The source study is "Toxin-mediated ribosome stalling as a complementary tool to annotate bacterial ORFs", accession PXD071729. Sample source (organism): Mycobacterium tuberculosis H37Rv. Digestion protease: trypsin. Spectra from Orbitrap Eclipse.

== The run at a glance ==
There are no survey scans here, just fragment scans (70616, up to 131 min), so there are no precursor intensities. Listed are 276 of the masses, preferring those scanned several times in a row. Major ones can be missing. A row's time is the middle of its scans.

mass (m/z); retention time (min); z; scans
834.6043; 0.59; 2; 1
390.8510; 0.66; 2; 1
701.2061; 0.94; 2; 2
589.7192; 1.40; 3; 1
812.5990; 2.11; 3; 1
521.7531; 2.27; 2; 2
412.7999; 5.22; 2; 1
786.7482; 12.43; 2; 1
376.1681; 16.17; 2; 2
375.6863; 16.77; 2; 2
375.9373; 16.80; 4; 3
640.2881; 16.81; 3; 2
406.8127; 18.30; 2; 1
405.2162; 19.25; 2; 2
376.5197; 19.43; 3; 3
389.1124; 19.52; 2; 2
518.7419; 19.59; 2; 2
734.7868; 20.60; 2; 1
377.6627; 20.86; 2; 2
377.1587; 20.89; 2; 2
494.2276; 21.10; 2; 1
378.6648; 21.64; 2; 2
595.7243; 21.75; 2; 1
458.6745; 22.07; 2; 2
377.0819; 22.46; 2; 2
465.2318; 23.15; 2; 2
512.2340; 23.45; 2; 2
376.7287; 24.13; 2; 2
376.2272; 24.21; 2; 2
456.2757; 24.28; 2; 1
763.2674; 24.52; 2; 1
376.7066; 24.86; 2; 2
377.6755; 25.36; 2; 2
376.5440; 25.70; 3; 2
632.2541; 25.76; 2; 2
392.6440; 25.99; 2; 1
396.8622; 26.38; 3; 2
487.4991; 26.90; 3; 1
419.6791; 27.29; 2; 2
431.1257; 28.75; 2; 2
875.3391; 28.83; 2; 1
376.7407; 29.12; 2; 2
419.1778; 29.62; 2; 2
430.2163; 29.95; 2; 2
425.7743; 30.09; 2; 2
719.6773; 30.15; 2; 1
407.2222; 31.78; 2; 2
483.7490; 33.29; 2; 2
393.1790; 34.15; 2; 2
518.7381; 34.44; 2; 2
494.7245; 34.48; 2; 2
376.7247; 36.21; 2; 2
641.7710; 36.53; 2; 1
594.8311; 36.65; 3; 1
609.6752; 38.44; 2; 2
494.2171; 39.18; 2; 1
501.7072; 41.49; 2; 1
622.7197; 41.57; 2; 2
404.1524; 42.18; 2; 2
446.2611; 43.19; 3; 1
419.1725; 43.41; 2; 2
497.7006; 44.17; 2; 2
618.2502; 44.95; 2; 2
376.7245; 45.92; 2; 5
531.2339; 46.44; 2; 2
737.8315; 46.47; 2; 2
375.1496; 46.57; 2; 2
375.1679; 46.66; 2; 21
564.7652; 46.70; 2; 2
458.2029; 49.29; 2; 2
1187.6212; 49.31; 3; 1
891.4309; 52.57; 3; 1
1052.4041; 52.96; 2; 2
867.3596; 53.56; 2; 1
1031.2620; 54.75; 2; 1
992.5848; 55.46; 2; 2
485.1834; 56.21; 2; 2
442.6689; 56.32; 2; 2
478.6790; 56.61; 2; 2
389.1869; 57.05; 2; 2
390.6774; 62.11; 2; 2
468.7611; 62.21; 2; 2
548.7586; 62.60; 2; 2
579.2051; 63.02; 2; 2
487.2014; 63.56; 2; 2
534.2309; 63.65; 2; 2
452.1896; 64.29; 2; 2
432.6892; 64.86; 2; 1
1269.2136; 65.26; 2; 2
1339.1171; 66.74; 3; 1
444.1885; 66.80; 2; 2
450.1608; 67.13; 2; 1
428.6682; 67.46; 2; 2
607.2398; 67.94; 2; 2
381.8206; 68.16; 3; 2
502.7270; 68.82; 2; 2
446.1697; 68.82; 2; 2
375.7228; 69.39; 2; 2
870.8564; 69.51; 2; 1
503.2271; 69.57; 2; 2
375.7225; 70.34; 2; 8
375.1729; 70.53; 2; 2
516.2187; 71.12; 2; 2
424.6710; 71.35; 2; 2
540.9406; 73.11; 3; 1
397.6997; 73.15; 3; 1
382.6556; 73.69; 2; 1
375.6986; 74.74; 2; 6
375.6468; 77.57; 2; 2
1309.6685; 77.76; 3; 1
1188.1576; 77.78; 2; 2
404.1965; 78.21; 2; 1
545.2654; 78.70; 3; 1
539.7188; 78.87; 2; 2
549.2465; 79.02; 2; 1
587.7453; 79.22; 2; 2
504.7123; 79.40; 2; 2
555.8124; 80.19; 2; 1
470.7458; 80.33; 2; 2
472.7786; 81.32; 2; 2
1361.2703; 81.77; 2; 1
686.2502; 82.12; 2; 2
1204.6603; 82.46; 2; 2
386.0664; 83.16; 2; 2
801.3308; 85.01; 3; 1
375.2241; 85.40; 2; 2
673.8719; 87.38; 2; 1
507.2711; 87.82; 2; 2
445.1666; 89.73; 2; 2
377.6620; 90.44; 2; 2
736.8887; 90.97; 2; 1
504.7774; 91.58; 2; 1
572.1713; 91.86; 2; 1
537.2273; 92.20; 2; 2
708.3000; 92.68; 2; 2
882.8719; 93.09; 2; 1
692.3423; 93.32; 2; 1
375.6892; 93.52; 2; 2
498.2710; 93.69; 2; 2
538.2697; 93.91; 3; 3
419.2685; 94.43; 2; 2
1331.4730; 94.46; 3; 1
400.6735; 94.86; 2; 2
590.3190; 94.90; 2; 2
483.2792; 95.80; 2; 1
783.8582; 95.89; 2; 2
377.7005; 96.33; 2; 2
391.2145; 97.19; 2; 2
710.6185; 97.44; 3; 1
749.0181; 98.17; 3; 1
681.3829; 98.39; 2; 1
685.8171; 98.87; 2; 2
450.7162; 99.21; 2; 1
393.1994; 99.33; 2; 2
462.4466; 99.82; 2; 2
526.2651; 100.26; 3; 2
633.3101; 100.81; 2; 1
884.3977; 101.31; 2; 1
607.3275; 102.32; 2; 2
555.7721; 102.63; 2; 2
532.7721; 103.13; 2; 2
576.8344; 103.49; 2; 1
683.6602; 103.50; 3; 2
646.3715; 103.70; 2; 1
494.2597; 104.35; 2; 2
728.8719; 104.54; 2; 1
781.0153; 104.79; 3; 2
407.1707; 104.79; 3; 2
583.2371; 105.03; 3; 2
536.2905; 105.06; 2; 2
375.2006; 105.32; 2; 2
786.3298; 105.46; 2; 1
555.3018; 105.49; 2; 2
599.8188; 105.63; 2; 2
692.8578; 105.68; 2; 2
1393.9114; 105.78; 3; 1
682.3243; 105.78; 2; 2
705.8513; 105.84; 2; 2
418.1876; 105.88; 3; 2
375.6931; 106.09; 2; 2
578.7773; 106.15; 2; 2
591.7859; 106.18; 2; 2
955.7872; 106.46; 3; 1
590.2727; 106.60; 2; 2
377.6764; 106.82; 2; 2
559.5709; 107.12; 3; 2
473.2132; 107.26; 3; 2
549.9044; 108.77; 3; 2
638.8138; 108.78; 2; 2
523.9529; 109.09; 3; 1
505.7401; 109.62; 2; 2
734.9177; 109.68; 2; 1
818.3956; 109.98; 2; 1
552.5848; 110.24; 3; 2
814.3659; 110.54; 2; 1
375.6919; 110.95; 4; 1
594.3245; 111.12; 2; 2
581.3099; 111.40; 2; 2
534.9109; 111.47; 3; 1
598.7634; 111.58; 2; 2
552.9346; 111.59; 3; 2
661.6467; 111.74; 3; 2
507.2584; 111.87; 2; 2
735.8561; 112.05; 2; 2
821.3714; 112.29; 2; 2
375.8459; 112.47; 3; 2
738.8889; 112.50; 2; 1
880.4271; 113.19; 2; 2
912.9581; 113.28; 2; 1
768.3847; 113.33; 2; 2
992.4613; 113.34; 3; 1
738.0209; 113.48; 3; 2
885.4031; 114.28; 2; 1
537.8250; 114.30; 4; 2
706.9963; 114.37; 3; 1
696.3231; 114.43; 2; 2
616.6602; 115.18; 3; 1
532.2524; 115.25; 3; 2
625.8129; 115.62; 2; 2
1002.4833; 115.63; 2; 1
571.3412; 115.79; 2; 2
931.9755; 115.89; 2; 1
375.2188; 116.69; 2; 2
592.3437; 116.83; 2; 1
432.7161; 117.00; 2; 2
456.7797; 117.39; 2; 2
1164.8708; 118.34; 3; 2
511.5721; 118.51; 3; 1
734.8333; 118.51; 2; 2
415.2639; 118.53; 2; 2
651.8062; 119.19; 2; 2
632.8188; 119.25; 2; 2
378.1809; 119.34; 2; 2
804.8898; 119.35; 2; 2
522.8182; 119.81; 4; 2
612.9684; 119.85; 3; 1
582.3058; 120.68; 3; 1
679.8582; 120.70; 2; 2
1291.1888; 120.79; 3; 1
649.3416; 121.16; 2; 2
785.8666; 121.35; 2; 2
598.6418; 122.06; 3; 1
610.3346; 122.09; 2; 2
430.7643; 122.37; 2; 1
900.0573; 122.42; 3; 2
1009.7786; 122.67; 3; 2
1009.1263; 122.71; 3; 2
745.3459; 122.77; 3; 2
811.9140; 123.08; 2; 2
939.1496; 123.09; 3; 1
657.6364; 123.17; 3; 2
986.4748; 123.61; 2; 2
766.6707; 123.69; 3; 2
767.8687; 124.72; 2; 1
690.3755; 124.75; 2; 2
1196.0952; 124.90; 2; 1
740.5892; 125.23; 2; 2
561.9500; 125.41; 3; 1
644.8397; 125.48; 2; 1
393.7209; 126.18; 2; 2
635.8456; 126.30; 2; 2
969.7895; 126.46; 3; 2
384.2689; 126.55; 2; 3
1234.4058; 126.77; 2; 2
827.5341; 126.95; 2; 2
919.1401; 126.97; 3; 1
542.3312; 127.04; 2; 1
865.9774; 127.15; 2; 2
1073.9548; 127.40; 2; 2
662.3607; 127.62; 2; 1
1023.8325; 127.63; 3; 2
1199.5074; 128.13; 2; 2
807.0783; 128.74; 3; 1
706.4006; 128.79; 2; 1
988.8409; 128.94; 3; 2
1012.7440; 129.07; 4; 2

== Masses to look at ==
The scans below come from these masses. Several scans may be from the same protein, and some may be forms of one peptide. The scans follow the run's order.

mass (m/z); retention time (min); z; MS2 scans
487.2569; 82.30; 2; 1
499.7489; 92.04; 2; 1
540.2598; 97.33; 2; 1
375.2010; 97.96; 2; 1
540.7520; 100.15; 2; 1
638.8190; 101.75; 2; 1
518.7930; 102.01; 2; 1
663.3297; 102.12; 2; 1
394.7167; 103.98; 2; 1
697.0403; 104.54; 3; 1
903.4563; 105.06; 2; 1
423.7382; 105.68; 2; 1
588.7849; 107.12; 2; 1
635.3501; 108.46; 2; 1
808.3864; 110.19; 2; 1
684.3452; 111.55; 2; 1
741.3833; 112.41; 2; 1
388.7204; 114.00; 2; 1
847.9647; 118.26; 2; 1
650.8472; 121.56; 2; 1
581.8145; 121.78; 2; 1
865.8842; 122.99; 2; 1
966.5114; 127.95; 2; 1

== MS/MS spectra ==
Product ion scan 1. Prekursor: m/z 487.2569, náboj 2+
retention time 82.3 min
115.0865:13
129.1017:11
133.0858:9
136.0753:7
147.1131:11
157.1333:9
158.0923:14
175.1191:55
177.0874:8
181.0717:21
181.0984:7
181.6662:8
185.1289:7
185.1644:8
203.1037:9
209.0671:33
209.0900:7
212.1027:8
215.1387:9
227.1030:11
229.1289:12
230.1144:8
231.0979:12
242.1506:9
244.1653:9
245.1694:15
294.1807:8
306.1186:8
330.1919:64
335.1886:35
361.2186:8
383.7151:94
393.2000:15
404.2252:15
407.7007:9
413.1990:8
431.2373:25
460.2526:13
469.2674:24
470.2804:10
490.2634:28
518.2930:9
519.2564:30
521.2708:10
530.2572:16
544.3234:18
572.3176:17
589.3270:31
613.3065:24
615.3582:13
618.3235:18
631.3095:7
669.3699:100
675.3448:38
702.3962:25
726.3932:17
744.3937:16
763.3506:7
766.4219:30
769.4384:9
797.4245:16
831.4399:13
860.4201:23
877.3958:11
Assigned peaks: y1 +R at 175.1191, y4 +ATG at 404.2252, y5 +D at 519.2564, y6 +V at 618.3235, y7 +G at 675.3448, y9 +GQ at 860.4201, y1-NH3 at 158.0923, y8-H2O^2 at 393.2000
Call: LGQGVDATGR
Est. probability: 98%
Source protein: Exopolyphosphatase 2 (ppx2, P96374)

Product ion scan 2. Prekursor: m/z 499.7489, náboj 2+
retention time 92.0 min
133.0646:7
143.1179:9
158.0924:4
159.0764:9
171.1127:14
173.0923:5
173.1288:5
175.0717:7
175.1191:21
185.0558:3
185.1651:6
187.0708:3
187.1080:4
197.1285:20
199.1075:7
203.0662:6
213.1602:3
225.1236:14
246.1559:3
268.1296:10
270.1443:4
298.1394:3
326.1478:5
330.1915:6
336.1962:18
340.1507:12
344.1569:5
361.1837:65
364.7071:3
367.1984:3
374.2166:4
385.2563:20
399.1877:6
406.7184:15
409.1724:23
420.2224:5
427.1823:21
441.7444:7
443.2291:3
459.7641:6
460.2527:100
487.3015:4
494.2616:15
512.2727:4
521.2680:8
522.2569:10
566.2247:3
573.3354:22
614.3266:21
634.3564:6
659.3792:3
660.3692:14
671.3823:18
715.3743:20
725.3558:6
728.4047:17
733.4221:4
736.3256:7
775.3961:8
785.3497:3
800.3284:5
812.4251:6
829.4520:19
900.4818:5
Assigned peaks: y1 +R at 175.1191, y3 +PL at 385.2563, y6 +GGD at 614.3266, y7 +T at 715.3743, y8 +P at 812.4251, y8^2 at 406.7184, b2 +DA at 187.0708, y1-NH3 at 158.0924, a2 at 159.0764
Call: DAPTGGDPLR
Est. probability: 99%
Source protein: Anthranilate synthase component 1 (trpE, P9WFX3)
Another precursor seems to contribute: VATGPSIQAR (2+), giving b2 at 171.1127, y2 at 246.1559, y3 at 374.2166, y4 at 487.3015, y6 at 671.3823, y7 at 728.4047, y8 at 829.4520

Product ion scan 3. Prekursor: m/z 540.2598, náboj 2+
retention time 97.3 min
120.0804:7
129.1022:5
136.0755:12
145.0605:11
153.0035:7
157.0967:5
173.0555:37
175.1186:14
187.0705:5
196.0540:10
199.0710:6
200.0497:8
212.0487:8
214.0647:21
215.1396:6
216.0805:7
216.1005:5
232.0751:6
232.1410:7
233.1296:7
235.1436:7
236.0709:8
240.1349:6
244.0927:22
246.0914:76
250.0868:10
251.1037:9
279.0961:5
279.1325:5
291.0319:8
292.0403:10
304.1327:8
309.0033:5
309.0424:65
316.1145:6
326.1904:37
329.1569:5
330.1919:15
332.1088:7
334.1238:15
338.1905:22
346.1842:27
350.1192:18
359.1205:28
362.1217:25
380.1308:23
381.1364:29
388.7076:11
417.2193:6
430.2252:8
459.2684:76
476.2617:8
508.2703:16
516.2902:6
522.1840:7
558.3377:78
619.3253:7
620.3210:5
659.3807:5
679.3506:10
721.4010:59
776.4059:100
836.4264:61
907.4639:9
Assigned peaks: y1 +R at 175.1186, y2 +G at 232.1410, y3 +N at 346.1842, y4 +I at 459.2684, y5 +V at 558.3377, y6 +Y at 721.4010, y7 +D at 836.4264, y8 +A at 907.4639, b2 +DG at 173.0555, b3 +A at 244.0927, b4 +D at 359.1205, b5 +Y at 522.1840, y3-NH3 at 329.1569, a2 at 145.0605, a3 at 216.1005, imm. Y at 136.0755
Call: DGADYVINGR
Est. probability: 99%
Source protein: Probable acyl-CoA dehydrogenase FadE2 (fadE2, P96831)
Another precursor seems to contribute: VGM(+15.99)PYVNQR (2+), giving b2 at 157.0967, b3 at 304.1327, y3 at 417.2193, y4 at 516.2902, y5 at 679.3506, y6 at 776.4059

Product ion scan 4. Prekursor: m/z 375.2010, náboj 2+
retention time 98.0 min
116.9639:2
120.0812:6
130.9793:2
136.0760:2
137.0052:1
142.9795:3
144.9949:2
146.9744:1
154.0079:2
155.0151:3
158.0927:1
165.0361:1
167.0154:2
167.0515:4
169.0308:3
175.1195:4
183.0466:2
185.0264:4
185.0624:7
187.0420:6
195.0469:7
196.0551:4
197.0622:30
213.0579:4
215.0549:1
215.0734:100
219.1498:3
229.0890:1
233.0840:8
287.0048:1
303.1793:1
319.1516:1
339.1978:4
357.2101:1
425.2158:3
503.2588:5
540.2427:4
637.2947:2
Assigned peaks: y1 +R at 175.1195, y3 +GA at 303.1793, y5 +AE at 503.2588, y1-NH3 at 158.0927, a2 at 219.1498, imm. F at 120.0812
Call: FVAEGAR
Est. probability: 90%
Source protein: Uncharacterized oxidoreductase Rv1350 (fabG2, P9WGR9)

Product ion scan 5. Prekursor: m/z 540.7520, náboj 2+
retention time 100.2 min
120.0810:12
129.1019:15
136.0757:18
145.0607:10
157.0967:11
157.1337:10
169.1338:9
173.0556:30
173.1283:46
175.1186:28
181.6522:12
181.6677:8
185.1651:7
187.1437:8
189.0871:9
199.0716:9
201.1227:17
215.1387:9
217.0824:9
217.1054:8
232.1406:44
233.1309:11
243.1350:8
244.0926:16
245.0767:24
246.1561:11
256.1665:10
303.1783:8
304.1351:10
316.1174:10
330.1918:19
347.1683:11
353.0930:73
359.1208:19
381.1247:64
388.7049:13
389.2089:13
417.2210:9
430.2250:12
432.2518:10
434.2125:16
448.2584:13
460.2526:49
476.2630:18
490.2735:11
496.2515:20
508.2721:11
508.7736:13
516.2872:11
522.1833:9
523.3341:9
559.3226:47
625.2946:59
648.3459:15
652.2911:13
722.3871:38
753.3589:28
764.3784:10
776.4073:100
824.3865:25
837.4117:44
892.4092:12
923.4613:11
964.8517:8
Against scan 3, the neutral mass is about 0.98 Da heavier. The peaks in common include that scan's b2, b3, b4, b5, y1 and y2. Moved by the same mass: scan 3's y3 to 347.1683, y4 to 460.2526, y5 to 559.3226, y6 to 722.3871, y7 to 837.4117.
Assigned peaks: y1 +R at 175.1186, y2 +G at 232.1406, y3 +N(+0.98) at 347.1683, y4 +I at 460.2526, y5 +V at 559.3226, y6 +Y at 722.3871, y7 +D at 837.4117, b2 +DG at 173.0556, b3 +A at 244.0926, b4 +D at 359.1208, b5 +Y at 522.1833, a2 at 145.0607, imm. Y at 136.0757
Call: DGADYVIN(+0.98)GR
Est. probability: 99%
Source protein: Probable acyl-CoA dehydrogenase FadE2 (fadE2, P96831)

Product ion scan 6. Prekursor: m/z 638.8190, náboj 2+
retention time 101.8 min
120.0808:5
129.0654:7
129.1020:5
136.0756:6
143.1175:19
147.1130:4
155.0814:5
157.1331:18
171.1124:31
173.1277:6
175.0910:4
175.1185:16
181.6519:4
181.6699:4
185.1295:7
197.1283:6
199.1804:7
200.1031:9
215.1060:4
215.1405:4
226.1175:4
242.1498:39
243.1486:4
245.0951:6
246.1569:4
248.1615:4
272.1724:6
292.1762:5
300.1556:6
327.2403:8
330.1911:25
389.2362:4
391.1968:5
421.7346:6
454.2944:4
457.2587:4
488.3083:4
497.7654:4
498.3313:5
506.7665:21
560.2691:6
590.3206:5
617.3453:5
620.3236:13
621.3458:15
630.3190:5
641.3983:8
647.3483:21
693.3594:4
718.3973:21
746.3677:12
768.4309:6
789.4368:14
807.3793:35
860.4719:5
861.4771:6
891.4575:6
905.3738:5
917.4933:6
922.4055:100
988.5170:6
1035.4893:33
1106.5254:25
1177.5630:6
Assigned peaks: y1 +R at 175.1185, y5 at 590.3206, y6 +G at 647.3483, y7 +C(+57.02) at 807.3793, y8 +D at 922.4055, y9 +I at 1035.4893, y10 +A at 1106.5254, y11 +A at 1177.5630, b2 +VA at 171.1124, b3 +A at 242.1498, y6-NH3 at 630.3190, y8-NH3 at 905.3738, a2 at 143.1175, int AI-CO at 157.1331, int AI at 185.1295, int AID at 300.1556
Call: VAAIDC(+57.02)GTNSIR
Est. probability: 99%
Source protein: Exopolyphosphatase 2 (ppx2, P96374)

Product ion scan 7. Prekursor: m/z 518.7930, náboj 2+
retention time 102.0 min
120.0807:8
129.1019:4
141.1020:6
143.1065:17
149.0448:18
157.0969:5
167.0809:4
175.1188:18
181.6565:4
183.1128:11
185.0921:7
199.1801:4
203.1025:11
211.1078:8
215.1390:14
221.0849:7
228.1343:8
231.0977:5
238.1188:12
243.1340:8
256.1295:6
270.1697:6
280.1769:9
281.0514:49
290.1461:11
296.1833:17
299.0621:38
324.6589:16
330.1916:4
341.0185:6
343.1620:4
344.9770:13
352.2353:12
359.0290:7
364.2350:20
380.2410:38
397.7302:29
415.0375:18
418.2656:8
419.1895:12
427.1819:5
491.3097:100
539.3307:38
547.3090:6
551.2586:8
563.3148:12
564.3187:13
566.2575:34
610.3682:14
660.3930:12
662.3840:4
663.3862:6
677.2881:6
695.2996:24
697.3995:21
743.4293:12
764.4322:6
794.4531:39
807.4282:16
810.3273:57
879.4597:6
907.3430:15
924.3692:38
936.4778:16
Assigned peaks: y1 +R at 175.1188, y5 at 539.3307, y5^2 at 270.1697, y6 +A at 610.3682, y7 +S at 697.3995, y8 +P at 794.4531, y8^2 at 397.7302, b2 +LE at 243.1340, a2 at 215.1390
Call: LEPSAPVAPR
Est. probability: 99%
Source protein: Cytochrome P450 143 (cyp143, P9WPL3)
Another precursor seems to contribute: LNDEFEDR (2+), giving b2 at 228.1343, y2 at 290.1461, b3 at 343.1620, y3 at 419.1895, y4 at 566.2575, y5 at 695.2996, y6 at 810.3273, y7 at 924.3692

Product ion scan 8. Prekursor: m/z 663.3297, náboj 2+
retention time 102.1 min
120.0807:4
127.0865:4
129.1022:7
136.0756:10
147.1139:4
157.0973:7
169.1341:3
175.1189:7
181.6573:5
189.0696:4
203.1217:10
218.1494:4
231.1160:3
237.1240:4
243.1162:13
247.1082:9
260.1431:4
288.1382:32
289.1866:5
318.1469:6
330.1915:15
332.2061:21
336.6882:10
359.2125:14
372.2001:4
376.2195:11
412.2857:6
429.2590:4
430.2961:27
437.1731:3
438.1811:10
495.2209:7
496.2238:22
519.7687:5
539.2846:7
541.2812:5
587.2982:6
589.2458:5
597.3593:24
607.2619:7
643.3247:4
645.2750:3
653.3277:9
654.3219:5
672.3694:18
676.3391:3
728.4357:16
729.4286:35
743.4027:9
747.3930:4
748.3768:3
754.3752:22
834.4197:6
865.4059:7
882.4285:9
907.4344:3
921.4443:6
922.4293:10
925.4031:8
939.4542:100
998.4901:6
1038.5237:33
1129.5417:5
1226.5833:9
Assigned peaks: y1 +K at 147.1139, y2 +A at 218.1494, y3 +A at 289.1866, y4 +S at 376.2195, y5 +Y at 539.2846, y6 +N at 653.3277, y7 +T at 754.3752, y8 +Q at 882.4285, y9 +G at 939.4542, y10 +V at 1038.5237, y10^2 at 519.7687, y12 +GM at 1226.5833, b2 +VG at 157.0973, b3 +M at 288.1382, y8-NH3 at 865.4059, y9-H2O at 921.4443, y9-NH3 at 922.4293, a2 at 129.1022, a3 at 260.1431, precursor-H2O^2 at 654.3219, int GM at 189.0696, int MV-CO at 203.1217, int MV at 231.1160, imm. Y at 136.0756
Call: VGMVGQTNYSAAK
Est. probability: 99%
Source protein: Uncharacterized oxidoreductase Rv1350 (fabG2, P9WGR9)

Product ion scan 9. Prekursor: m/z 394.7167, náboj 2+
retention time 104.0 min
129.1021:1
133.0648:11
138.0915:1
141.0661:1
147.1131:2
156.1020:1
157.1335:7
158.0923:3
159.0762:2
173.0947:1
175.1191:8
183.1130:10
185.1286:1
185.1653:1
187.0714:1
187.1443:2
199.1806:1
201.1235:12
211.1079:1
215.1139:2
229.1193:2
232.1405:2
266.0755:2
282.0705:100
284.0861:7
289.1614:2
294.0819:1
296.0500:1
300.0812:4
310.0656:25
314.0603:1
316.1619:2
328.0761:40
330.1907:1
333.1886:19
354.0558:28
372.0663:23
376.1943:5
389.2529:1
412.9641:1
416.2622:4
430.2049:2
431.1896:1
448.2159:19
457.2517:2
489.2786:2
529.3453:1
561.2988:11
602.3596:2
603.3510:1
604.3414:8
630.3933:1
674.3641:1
Assigned peaks: y1 +R at 175.1191, y2 +G at 232.1405, y3 +G at 289.1614, y4 +S at 376.1943, y5 +I at 489.2786, y6 +L at 602.3596, b2 +GE at 187.0714, y1-NH3 at 158.0923, y2-NH3 at 215.1139, a2 at 159.0762
Call: GELISGGR
Est. probability: 90%
Source protein: Possible acyl-CoA dehydrogenase FadE36 (fadE36, O69727)

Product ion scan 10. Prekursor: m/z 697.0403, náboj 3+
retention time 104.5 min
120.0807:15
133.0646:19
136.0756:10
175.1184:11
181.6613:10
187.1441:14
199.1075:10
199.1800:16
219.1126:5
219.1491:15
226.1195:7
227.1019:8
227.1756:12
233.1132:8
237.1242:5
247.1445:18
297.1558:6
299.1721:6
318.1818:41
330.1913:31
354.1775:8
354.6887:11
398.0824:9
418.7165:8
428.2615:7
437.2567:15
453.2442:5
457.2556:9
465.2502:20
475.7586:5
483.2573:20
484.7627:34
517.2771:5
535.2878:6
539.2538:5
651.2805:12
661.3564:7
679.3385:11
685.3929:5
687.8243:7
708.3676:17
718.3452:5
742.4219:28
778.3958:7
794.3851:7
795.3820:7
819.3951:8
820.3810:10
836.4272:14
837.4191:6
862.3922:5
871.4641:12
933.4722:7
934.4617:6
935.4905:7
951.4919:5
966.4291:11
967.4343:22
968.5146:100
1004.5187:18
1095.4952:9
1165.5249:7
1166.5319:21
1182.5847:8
Assigned peaks: y1 +R at 175.1184, y4 +GPV at 428.2615, y7 +GTV at 685.3929, y8 +G at 742.4219, y9 +E at 871.4641, y10 +P at 968.5146, y10^2 at 484.7627, b2 +TP at 199.1075, b5 +VAN at 483.2573, b7 +PQ at 708.3676, b8 +Q at 836.4272, b9 +V at 935.4905, y10-NH3 at 951.4919, y10-H2O^2 at 475.7586, b5-H2O at 465.2502, b8-NH3 at 819.3951, b10-H2O at 1004.5187, int PQQ at 354.1775, int PQQV at 453.2442
Call: TPVANPQQVSVPEGGTVGPVR
Est. probability: 99%
Source protein: Sphingomyelinase (spmT, P9WKQ1)

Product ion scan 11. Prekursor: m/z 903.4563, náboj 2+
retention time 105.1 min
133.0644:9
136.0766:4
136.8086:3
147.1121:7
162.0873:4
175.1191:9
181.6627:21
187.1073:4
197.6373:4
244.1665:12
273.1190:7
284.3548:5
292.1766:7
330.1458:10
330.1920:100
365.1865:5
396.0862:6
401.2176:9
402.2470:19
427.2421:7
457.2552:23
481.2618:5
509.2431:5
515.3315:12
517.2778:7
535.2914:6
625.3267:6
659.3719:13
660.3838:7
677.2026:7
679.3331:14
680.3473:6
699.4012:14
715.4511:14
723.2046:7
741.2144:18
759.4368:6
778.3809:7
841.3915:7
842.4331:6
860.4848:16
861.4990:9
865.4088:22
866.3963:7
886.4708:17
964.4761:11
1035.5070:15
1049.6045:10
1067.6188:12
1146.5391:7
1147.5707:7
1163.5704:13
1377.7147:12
Assigned peaks: y1 +K at 147.1121, y2 +P at 244.1665, y7 at 778.3809, y8 +S at 865.4088, y9 +V at 964.4761, y10 +A at 1035.5070, y11 +Q at 1163.5704, y13 +TL at 1377.7147, b3 +SGQ at 273.1190, b4 +G at 330.1458, b9 at 842.4331, y11-NH3 at 1146.5391, y13-H2O^2 at 680.3473, b7-H2O at 625.3267, imm. Y at 136.0766
Call: SGQGVTLQAVSYGNEAPK
Est. probability: 99%
Source protein: Sphingomyelinase (spmT, P9WKQ1)

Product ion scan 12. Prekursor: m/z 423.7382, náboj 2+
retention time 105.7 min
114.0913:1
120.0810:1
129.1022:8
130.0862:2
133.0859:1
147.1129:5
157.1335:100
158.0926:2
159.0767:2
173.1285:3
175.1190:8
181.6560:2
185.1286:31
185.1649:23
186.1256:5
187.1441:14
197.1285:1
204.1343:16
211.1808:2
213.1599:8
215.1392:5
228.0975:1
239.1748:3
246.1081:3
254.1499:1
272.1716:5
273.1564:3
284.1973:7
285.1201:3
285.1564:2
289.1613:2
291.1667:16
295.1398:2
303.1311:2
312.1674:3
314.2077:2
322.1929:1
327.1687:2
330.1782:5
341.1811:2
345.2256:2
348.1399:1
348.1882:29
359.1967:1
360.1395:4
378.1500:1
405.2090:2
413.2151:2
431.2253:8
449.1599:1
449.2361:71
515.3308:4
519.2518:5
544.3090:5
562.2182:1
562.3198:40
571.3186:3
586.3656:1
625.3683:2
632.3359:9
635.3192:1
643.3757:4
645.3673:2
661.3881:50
Assigned peaks: none
Call: none found

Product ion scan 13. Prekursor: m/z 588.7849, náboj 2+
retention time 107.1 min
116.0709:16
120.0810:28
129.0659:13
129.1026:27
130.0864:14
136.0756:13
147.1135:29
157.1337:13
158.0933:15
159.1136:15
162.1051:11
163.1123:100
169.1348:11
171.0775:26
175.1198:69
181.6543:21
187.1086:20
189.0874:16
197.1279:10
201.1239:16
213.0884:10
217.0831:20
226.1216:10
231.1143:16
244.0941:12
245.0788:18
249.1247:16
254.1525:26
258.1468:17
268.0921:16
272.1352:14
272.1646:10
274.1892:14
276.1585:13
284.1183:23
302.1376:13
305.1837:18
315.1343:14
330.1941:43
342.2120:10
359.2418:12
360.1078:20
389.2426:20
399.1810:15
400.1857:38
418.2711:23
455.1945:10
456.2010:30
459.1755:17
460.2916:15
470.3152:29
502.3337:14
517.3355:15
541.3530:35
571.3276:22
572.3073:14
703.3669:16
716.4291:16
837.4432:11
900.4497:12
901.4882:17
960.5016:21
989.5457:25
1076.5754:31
Assigned peaks: y1 +K at 147.1135, y2 +E at 276.1585, y3 +L at 389.2426, y4 +L at 502.3337, y6 +DV at 716.4291, y8 +DE at 960.5016, b2 +TD at 217.0831, y1-H2O at 129.1026, y1-NH3 at 130.0864, y2-H2O at 258.1468, a2 at 189.0874
Call: TDDEDVLLEK
Est. probability: 90%
Source protein: Anthranilate synthase component 1 (trpE, P9WFX3)
Another precursor seems to contribute: VSDDQIVLSAK (2+), giving b2 at 187.1086, b3 at 302.1376, y3 at 305.1837, y4 at 418.2711, y5 at 517.3355

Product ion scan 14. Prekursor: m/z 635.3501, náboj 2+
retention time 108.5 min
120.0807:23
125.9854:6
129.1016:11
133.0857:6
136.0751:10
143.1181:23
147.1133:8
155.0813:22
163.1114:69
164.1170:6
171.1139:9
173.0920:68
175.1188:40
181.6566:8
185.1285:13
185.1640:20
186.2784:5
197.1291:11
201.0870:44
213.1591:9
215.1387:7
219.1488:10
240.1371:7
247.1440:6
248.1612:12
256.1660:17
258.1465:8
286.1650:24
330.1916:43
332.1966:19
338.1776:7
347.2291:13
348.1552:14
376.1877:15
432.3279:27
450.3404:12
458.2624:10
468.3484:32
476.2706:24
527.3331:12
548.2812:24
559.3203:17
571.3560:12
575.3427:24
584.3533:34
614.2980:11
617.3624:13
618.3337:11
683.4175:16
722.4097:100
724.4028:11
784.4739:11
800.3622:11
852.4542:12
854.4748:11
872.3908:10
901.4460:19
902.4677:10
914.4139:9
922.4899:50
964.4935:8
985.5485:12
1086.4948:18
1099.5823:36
Assigned peaks: y1 +R at 175.1188, y5 at 527.3331, y6 +G at 584.3533, y7 +V at 683.4175, y8 +T at 784.4739, y11 +GGS at 985.5485, y13 +GG at 1099.5823, b2 +AV at 171.1139, y9-NH3 at 854.4748, b13-H2O at 964.4935, a2 at 143.1181
Call: AVGGGGSTVGPAALR
Est. probability: 99%
Source protein: Probable biotin-dependent acyl-coenzyme A carboxylase beta3 subunit (accD3, P9WQH9)

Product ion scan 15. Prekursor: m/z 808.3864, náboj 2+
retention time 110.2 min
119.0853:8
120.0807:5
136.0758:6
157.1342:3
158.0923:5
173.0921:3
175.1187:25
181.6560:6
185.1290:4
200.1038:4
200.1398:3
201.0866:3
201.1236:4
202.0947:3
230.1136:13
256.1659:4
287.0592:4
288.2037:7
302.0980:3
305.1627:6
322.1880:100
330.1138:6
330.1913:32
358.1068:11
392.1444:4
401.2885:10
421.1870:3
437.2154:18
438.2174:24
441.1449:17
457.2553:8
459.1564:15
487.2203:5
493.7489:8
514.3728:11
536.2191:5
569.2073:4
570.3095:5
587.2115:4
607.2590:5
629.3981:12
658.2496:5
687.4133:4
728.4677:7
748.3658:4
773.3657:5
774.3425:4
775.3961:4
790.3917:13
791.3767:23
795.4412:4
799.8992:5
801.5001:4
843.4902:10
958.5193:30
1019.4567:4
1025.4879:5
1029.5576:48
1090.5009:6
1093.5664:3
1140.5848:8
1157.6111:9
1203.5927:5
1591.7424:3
Assigned peaks: y1 +R at 175.1187, y2 +I at 288.2037, y3 +L at 401.2885, y4 +I at 514.3728, y5 +D at 629.3981, y6 +V at 728.4677, y7 +D at 843.4902, y8 +D at 958.5193, y9 +A at 1029.5576, y10 +Q at 1157.6111, b3 +C(+39.99)DV at 358.1068, b4 +T at 459.1564, b5 +Q at 587.2115, b6 +A at 658.2496, y1-NH3 at 158.0923, y10-NH3 at 1140.5848, y10-H2O^2 at 570.3095, b4-H2O at 441.1449, b5-H2O at 569.2073, a3 at 330.1138, int ADD at 302.0980
Call: C(+39.99)DVTQADDVDILIR
Est. probability: 70%
Source protein: Uncharacterized oxidoreductase Rv1350 (fabG2, P9WGR9), if the peptide is right

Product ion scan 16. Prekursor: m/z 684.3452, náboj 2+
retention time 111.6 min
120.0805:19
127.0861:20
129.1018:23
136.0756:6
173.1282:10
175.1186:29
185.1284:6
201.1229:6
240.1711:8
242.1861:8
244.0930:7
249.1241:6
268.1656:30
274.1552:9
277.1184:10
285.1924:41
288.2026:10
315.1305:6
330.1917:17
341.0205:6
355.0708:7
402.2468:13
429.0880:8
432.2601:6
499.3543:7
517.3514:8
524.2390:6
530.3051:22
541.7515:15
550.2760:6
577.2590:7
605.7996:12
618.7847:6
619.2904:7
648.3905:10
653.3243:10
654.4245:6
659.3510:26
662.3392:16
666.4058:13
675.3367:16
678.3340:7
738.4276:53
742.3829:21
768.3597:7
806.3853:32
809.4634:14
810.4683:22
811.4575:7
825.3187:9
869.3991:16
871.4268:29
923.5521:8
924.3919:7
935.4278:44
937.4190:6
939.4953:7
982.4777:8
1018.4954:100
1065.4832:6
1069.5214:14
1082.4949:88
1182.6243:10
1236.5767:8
Assigned peaks: y1 +R at 175.1186, y5 at 653.3243, y6 +D at 768.3597, y7 +T at 869.3991, y8 +L at 982.4777, y9 +S at 1069.5214, precursor-H2O^2 at 675.3367, imm. Y at 136.0756
Call: QGLSLTDSVYER
Est. probability: 85%
Source protein: ATP-dependent Clp protease proteolytic subunit 1 (clpP1, P9WPC5)

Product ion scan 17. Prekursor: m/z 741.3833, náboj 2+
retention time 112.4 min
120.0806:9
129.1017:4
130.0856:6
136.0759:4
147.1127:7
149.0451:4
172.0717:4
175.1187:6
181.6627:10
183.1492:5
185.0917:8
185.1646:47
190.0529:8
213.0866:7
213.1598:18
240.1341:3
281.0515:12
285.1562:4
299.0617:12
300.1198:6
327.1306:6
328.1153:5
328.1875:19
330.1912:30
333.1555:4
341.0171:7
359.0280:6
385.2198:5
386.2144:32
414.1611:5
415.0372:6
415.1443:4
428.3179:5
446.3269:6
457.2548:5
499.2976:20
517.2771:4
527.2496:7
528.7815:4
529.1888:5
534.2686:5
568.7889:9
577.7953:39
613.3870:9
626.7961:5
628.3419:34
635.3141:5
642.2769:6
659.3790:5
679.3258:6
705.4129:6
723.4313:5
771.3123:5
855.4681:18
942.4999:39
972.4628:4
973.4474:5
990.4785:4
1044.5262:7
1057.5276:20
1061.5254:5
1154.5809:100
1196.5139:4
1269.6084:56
Assigned peaks: y1 +R at 175.1187, y4 +GPG at 386.2144, y5 +L at 499.2976, y6 +E at 628.3419, y8 +NI at 855.4681, y9 +S at 942.4999, y10 +D at 1057.5276, y11 +P at 1154.5809, y11^2 at 577.7953, y12 +D at 1269.6084, b2 +IV at 213.1598, b3 +D at 328.1875, y11-H2O^2 at 568.7889, y12-NH3^2 at 626.7961, a2 at 185.1646, int DP-CO at 185.0917, int DP at 213.0866, int PDS at 300.1198, int DPD at 328.1153, int PDSN at 414.1611, int DPDS at 415.1443, int PDSNI at 527.2496
Call: IVDPDSNIELGPGR
Est. probability: 99%
Source protein: Probable long-chain-fatty-acid--AMP ligase FadD30 (fadD30, P9WQ57)

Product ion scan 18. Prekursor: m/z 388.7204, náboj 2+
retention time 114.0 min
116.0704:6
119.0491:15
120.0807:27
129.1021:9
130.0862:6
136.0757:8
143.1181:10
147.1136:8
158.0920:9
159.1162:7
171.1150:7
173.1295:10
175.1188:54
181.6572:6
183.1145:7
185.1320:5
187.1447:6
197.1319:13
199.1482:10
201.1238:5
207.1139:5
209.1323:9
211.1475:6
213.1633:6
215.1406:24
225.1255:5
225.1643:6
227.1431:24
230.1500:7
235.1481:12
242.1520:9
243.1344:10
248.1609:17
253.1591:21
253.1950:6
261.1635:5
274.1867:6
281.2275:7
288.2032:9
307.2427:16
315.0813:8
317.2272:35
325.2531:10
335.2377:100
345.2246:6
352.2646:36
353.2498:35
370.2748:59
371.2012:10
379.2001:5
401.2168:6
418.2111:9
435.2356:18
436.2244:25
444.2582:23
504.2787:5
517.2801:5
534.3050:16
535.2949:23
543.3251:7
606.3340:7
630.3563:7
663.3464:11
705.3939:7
Assigned peaks: y1 +K at 147.1136, y2 +T at 248.1609, y3 +M at 379.2001, y4 +G at 436.2244, y5 +V at 535.2949, y7 +GI at 705.3939, b3 +AGI at 242.1520, y1-H2O at 129.1021, y1-NH3 at 130.0862, y2-H2O at 230.1500, y4-H2O at 418.2111, y5-H2O at 517.2801, y6-H2O at 630.3563
Call: AGIVGMTK
Est. probability: 90%
Source protein: Uncharacterized oxidoreductase Rv1350 (fabG2, P9WGR9)

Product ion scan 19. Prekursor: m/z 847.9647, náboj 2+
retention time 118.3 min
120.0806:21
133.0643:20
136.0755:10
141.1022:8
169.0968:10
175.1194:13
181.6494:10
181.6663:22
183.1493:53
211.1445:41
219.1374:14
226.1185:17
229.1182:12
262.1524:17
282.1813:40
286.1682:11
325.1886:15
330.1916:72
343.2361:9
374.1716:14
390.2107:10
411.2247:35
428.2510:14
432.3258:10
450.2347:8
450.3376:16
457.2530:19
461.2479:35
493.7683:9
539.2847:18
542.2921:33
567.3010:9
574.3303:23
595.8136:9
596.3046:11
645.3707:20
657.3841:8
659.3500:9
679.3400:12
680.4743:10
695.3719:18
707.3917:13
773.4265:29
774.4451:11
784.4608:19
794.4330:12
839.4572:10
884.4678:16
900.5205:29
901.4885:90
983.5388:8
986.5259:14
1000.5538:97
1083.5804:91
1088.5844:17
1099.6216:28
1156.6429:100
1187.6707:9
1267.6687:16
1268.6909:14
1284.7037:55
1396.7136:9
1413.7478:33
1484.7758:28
Assigned peaks: y1 +R at 175.1194, y2 +S at 262.1524, y3 +Q at 390.2107, y4 +A at 461.2479, y5 +I at 574.3303, y6 +A at 645.3707, y7 +Q at 773.4265, y8 +Q at 901.4885, y9 +V at 1000.5538, y10 +V at 1099.6216, y11 +G at 1156.6429, y12 +Q at 1284.7037, y13 +E at 1413.7478, y14 +A at 1484.7758, b2 +PL at 211.1445, b3 +A at 282.1813, b4 +E at 411.2247, b5 +Q at 539.2847, b6 +G at 596.3046, b7 +V at 695.3719, y8-NH3 at 884.4678, y9-NH3 at 983.5388, y12-NH3 at 1267.6687, y13-NH3 at 1396.7136, a2 at 183.1493, precursor-NH3^2 at 839.4572
Call: PLAEQGVVQQAIAQSR
Est. probability: 99%
Source protein: Probable acyl-CoA dehydrogenase FadE2 (fadE2, P96831)

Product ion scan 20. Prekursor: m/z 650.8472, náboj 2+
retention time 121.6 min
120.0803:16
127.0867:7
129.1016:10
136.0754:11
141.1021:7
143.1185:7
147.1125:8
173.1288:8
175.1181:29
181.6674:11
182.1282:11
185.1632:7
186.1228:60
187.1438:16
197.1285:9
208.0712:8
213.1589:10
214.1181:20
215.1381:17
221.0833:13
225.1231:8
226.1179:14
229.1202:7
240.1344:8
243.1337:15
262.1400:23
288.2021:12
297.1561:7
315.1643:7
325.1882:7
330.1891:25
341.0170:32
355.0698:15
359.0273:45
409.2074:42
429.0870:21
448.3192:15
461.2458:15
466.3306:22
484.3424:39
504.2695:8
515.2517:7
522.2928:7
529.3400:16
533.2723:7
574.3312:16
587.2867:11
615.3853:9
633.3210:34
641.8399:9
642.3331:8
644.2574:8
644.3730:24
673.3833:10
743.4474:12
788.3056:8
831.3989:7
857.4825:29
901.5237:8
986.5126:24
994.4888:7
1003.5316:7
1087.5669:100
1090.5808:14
Assigned peaks: y1 +R at 175.1181, y2 +I at 288.2021, y4 +QI at 529.3400, y5 +D at 644.3730, y6 +V at 743.4474, y7 +N at 857.4825, y8 +E at 986.5126, y9 +T at 1087.5669, b2 +NV at 214.1181, b3 +T at 315.1643, b3-H2O at 297.1561, a2 at 186.1228, precursor-H2O^2 at 641.8399, precursor-NH3^2 at 642.3331
Call: NVTENVDQIIR
Est. probability: 99%
Source protein: Probable long-chain-fatty-acid--AMP ligase FadD30 (fadD30, P9WQ57)

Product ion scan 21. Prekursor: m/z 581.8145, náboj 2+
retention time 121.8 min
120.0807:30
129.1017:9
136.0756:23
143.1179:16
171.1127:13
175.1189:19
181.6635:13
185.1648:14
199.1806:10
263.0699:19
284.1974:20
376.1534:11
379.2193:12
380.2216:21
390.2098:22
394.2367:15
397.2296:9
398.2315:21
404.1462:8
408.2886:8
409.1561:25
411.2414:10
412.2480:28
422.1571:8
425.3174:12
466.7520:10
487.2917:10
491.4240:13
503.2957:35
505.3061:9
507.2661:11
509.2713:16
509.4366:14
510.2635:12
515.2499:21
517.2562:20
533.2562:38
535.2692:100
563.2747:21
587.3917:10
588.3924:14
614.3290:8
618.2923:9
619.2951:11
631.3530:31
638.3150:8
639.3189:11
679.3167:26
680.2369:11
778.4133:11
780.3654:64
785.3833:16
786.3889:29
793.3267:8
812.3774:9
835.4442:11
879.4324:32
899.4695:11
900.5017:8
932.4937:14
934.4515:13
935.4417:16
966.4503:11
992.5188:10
Assigned peaks: y1 +R at 175.1189, y4 +FNA at 507.2661, y6 +GD at 679.3167, y7 +T at 780.3654, y8 +V at 879.4324, y9 +I at 992.5188, b2 +AV at 171.1127, b3 +I at 284.1974, b9-H2O at 899.4695, a2 at 143.1179, imm. F at 120.0807
Call: AVIVTGDFNAR
Est. probability: 99%
Source protein: Sphingomyelinase (spmT, P9WKQ1)
Another precursor seems to contribute: M(+15.99)DLFEYQAK (2+), giving b2 at 263.0699, b3 at 376.1534, y4 at 509.2713, y5 at 638.3150, y6 at 785.3833

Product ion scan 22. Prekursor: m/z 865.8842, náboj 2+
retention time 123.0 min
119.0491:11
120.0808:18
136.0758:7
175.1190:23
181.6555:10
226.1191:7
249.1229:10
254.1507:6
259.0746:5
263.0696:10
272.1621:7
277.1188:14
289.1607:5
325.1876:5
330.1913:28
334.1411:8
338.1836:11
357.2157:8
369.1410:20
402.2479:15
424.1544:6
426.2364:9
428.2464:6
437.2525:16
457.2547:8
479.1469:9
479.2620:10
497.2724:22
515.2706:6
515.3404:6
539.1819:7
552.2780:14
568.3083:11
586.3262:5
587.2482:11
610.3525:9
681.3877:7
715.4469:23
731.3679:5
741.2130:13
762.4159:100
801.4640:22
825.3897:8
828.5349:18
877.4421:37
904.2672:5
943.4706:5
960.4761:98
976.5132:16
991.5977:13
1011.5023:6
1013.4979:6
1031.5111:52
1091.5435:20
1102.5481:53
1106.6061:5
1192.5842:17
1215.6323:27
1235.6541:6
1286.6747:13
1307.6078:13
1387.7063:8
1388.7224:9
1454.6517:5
Assigned peaks: y1 +R at 175.1190, y2 +Y at 338.1836, y3 +V at 437.2525, y4 +D at 552.2780, y6 +PI at 762.4159, y7 +D at 877.4421, y8 +V at 976.5132, y9 +D at 1091.5435, y10 +T at 1192.5842, y11 +D at 1307.6078, y12 +M(+15.99) at 1454.6517, b2 +FE at 277.1188, b3 +M(+15.99) at 424.1544, b4 +D at 539.1819, a2 at 249.1229, int M(+15.99)DTD at 479.1469, imm. F at 120.0808, imm. Y at 136.0758
Call: FEM(+15.99)DTDVDPIDVYR
Est. probability: 99%
Source protein: Anthranilate synthase component 1 (trpE, P9WFX3)
Another precursor seems to contribute: SALATALAAPANSTSIDR (2+), giving b3 at 272.1621, y9 at 960.4761, y10 at 1031.5111, y11 at 1102.5481, y12 at 1215.6323, y13 at 1286.6747

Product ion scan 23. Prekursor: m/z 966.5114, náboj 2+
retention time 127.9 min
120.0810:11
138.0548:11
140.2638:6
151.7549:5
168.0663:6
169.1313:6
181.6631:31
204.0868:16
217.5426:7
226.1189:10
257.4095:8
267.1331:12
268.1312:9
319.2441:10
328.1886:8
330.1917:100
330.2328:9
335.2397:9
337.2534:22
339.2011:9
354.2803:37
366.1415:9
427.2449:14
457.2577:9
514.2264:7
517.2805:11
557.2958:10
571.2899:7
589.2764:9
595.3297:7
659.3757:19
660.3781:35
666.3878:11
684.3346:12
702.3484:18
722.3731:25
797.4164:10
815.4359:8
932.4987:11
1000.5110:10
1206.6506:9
Assigned peaks: y2 +TF at 267.1331, y7 at 722.3731, y9 +PL at 932.4987, b3 +LDV at 328.1886, b7 at 702.3484, b8 +L at 815.4359, b10 +GQ at 1000.5110, b7-H2O at 684.3346, b8-H2O at 797.4164, int QPL at 339.2011, int PSTVAT at 557.2958, imm. F at 120.0810
Call: LDVMTAALGQPLPSTVATF
Est. probability: 90%
Source protein: Anthranilate synthase component 1 (trpE, P9WFX3)

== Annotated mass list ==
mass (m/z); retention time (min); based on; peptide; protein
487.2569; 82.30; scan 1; LGQGVDATGR; ppx2
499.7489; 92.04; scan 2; DAPTGGDPLR; trpE
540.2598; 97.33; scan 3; DGADYVINGR; fadE2
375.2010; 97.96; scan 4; FVAEGAR; fabG2
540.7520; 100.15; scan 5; DGADYVIN(+0.98)GR; fadE2
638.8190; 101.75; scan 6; VAAIDC(+57.02)GTNSIR; ppx2
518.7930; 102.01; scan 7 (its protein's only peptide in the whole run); LEPSAPVAPR; cyp143 (rests on one peptide)
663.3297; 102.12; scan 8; VGMVGQTNYSAAK; fabG2
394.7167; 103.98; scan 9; GELISGGR; fadE36
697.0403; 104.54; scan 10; TPVANPQQVSVPEGGTVGPVR; spmT
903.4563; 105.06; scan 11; SGQGVTLQAVSYGNEAPK; spmT
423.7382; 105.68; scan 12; unknown; -
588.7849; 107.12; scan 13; TDDEDVLLEK; trpE
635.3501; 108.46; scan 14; AVGGGGSTVGPAALR; accD3
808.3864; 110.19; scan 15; C(+39.99)DVTQADDVDILIR (uncertain); fabG2, if the peptide is right
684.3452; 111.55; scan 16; QGLSLTDSVYER; clpP1
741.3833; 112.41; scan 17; IVDPDSNIELGPGR; fadD30
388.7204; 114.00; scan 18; AGIVGMTK; fabG2
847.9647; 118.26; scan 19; PLAEQGVVQQAIAQSR; fadE2
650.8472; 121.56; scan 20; NVTENVDQIIR; fadD30
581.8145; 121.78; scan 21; AVIVTGDFNAR; spmT
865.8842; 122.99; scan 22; FEM(+15.99)DTDVDPIDVYR; trpE
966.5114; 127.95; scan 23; LDVMTAALGQPLPSTVATF; trpE

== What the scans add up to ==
- Scans 1 and 6: 2 peptides of Exopolyphosphatase 2 (ppx2, P96374). These scans cover residues 6-17 and 44-53 of its 319 residues.
- Scans 2, 13, 22 and 23: 4 peptides of Anthranilate synthase component 1 (trpE, P9WFX3). These scans cover residues 93-102, 202-220, 261-274 and 331-340 of its 516 residues.
- Scans 3, 5 and 19: 2 peptides of Probable acyl-CoA dehydrogenase FadE2 (fadE2, P96831). These scans cover residues 155-164 and 289-304 of its 407 residues.
- Scans 4, 8 and 18: 3 peptides of Uncharacterized oxidoreductase Rv1350 (fabG2, P9WGR9). These scans cover residues 27-33 and 147-167 of its 247 residues. Scan 15 may belong here too.
- Scans 10, 11 and 21: 3 peptides of Sphingomyelinase (spmT, P9WKQ1). These scans cover residues 106-126, 381-391 and 444-461 of its 490 residues.
- Scans 17 and 20: 2 peptides of Probable long-chain-fatty-acid--AMP ligase FadD30 (fadD30, P9WQ57). These scans cover residues 187-197 and 389-402 of its 585 residues.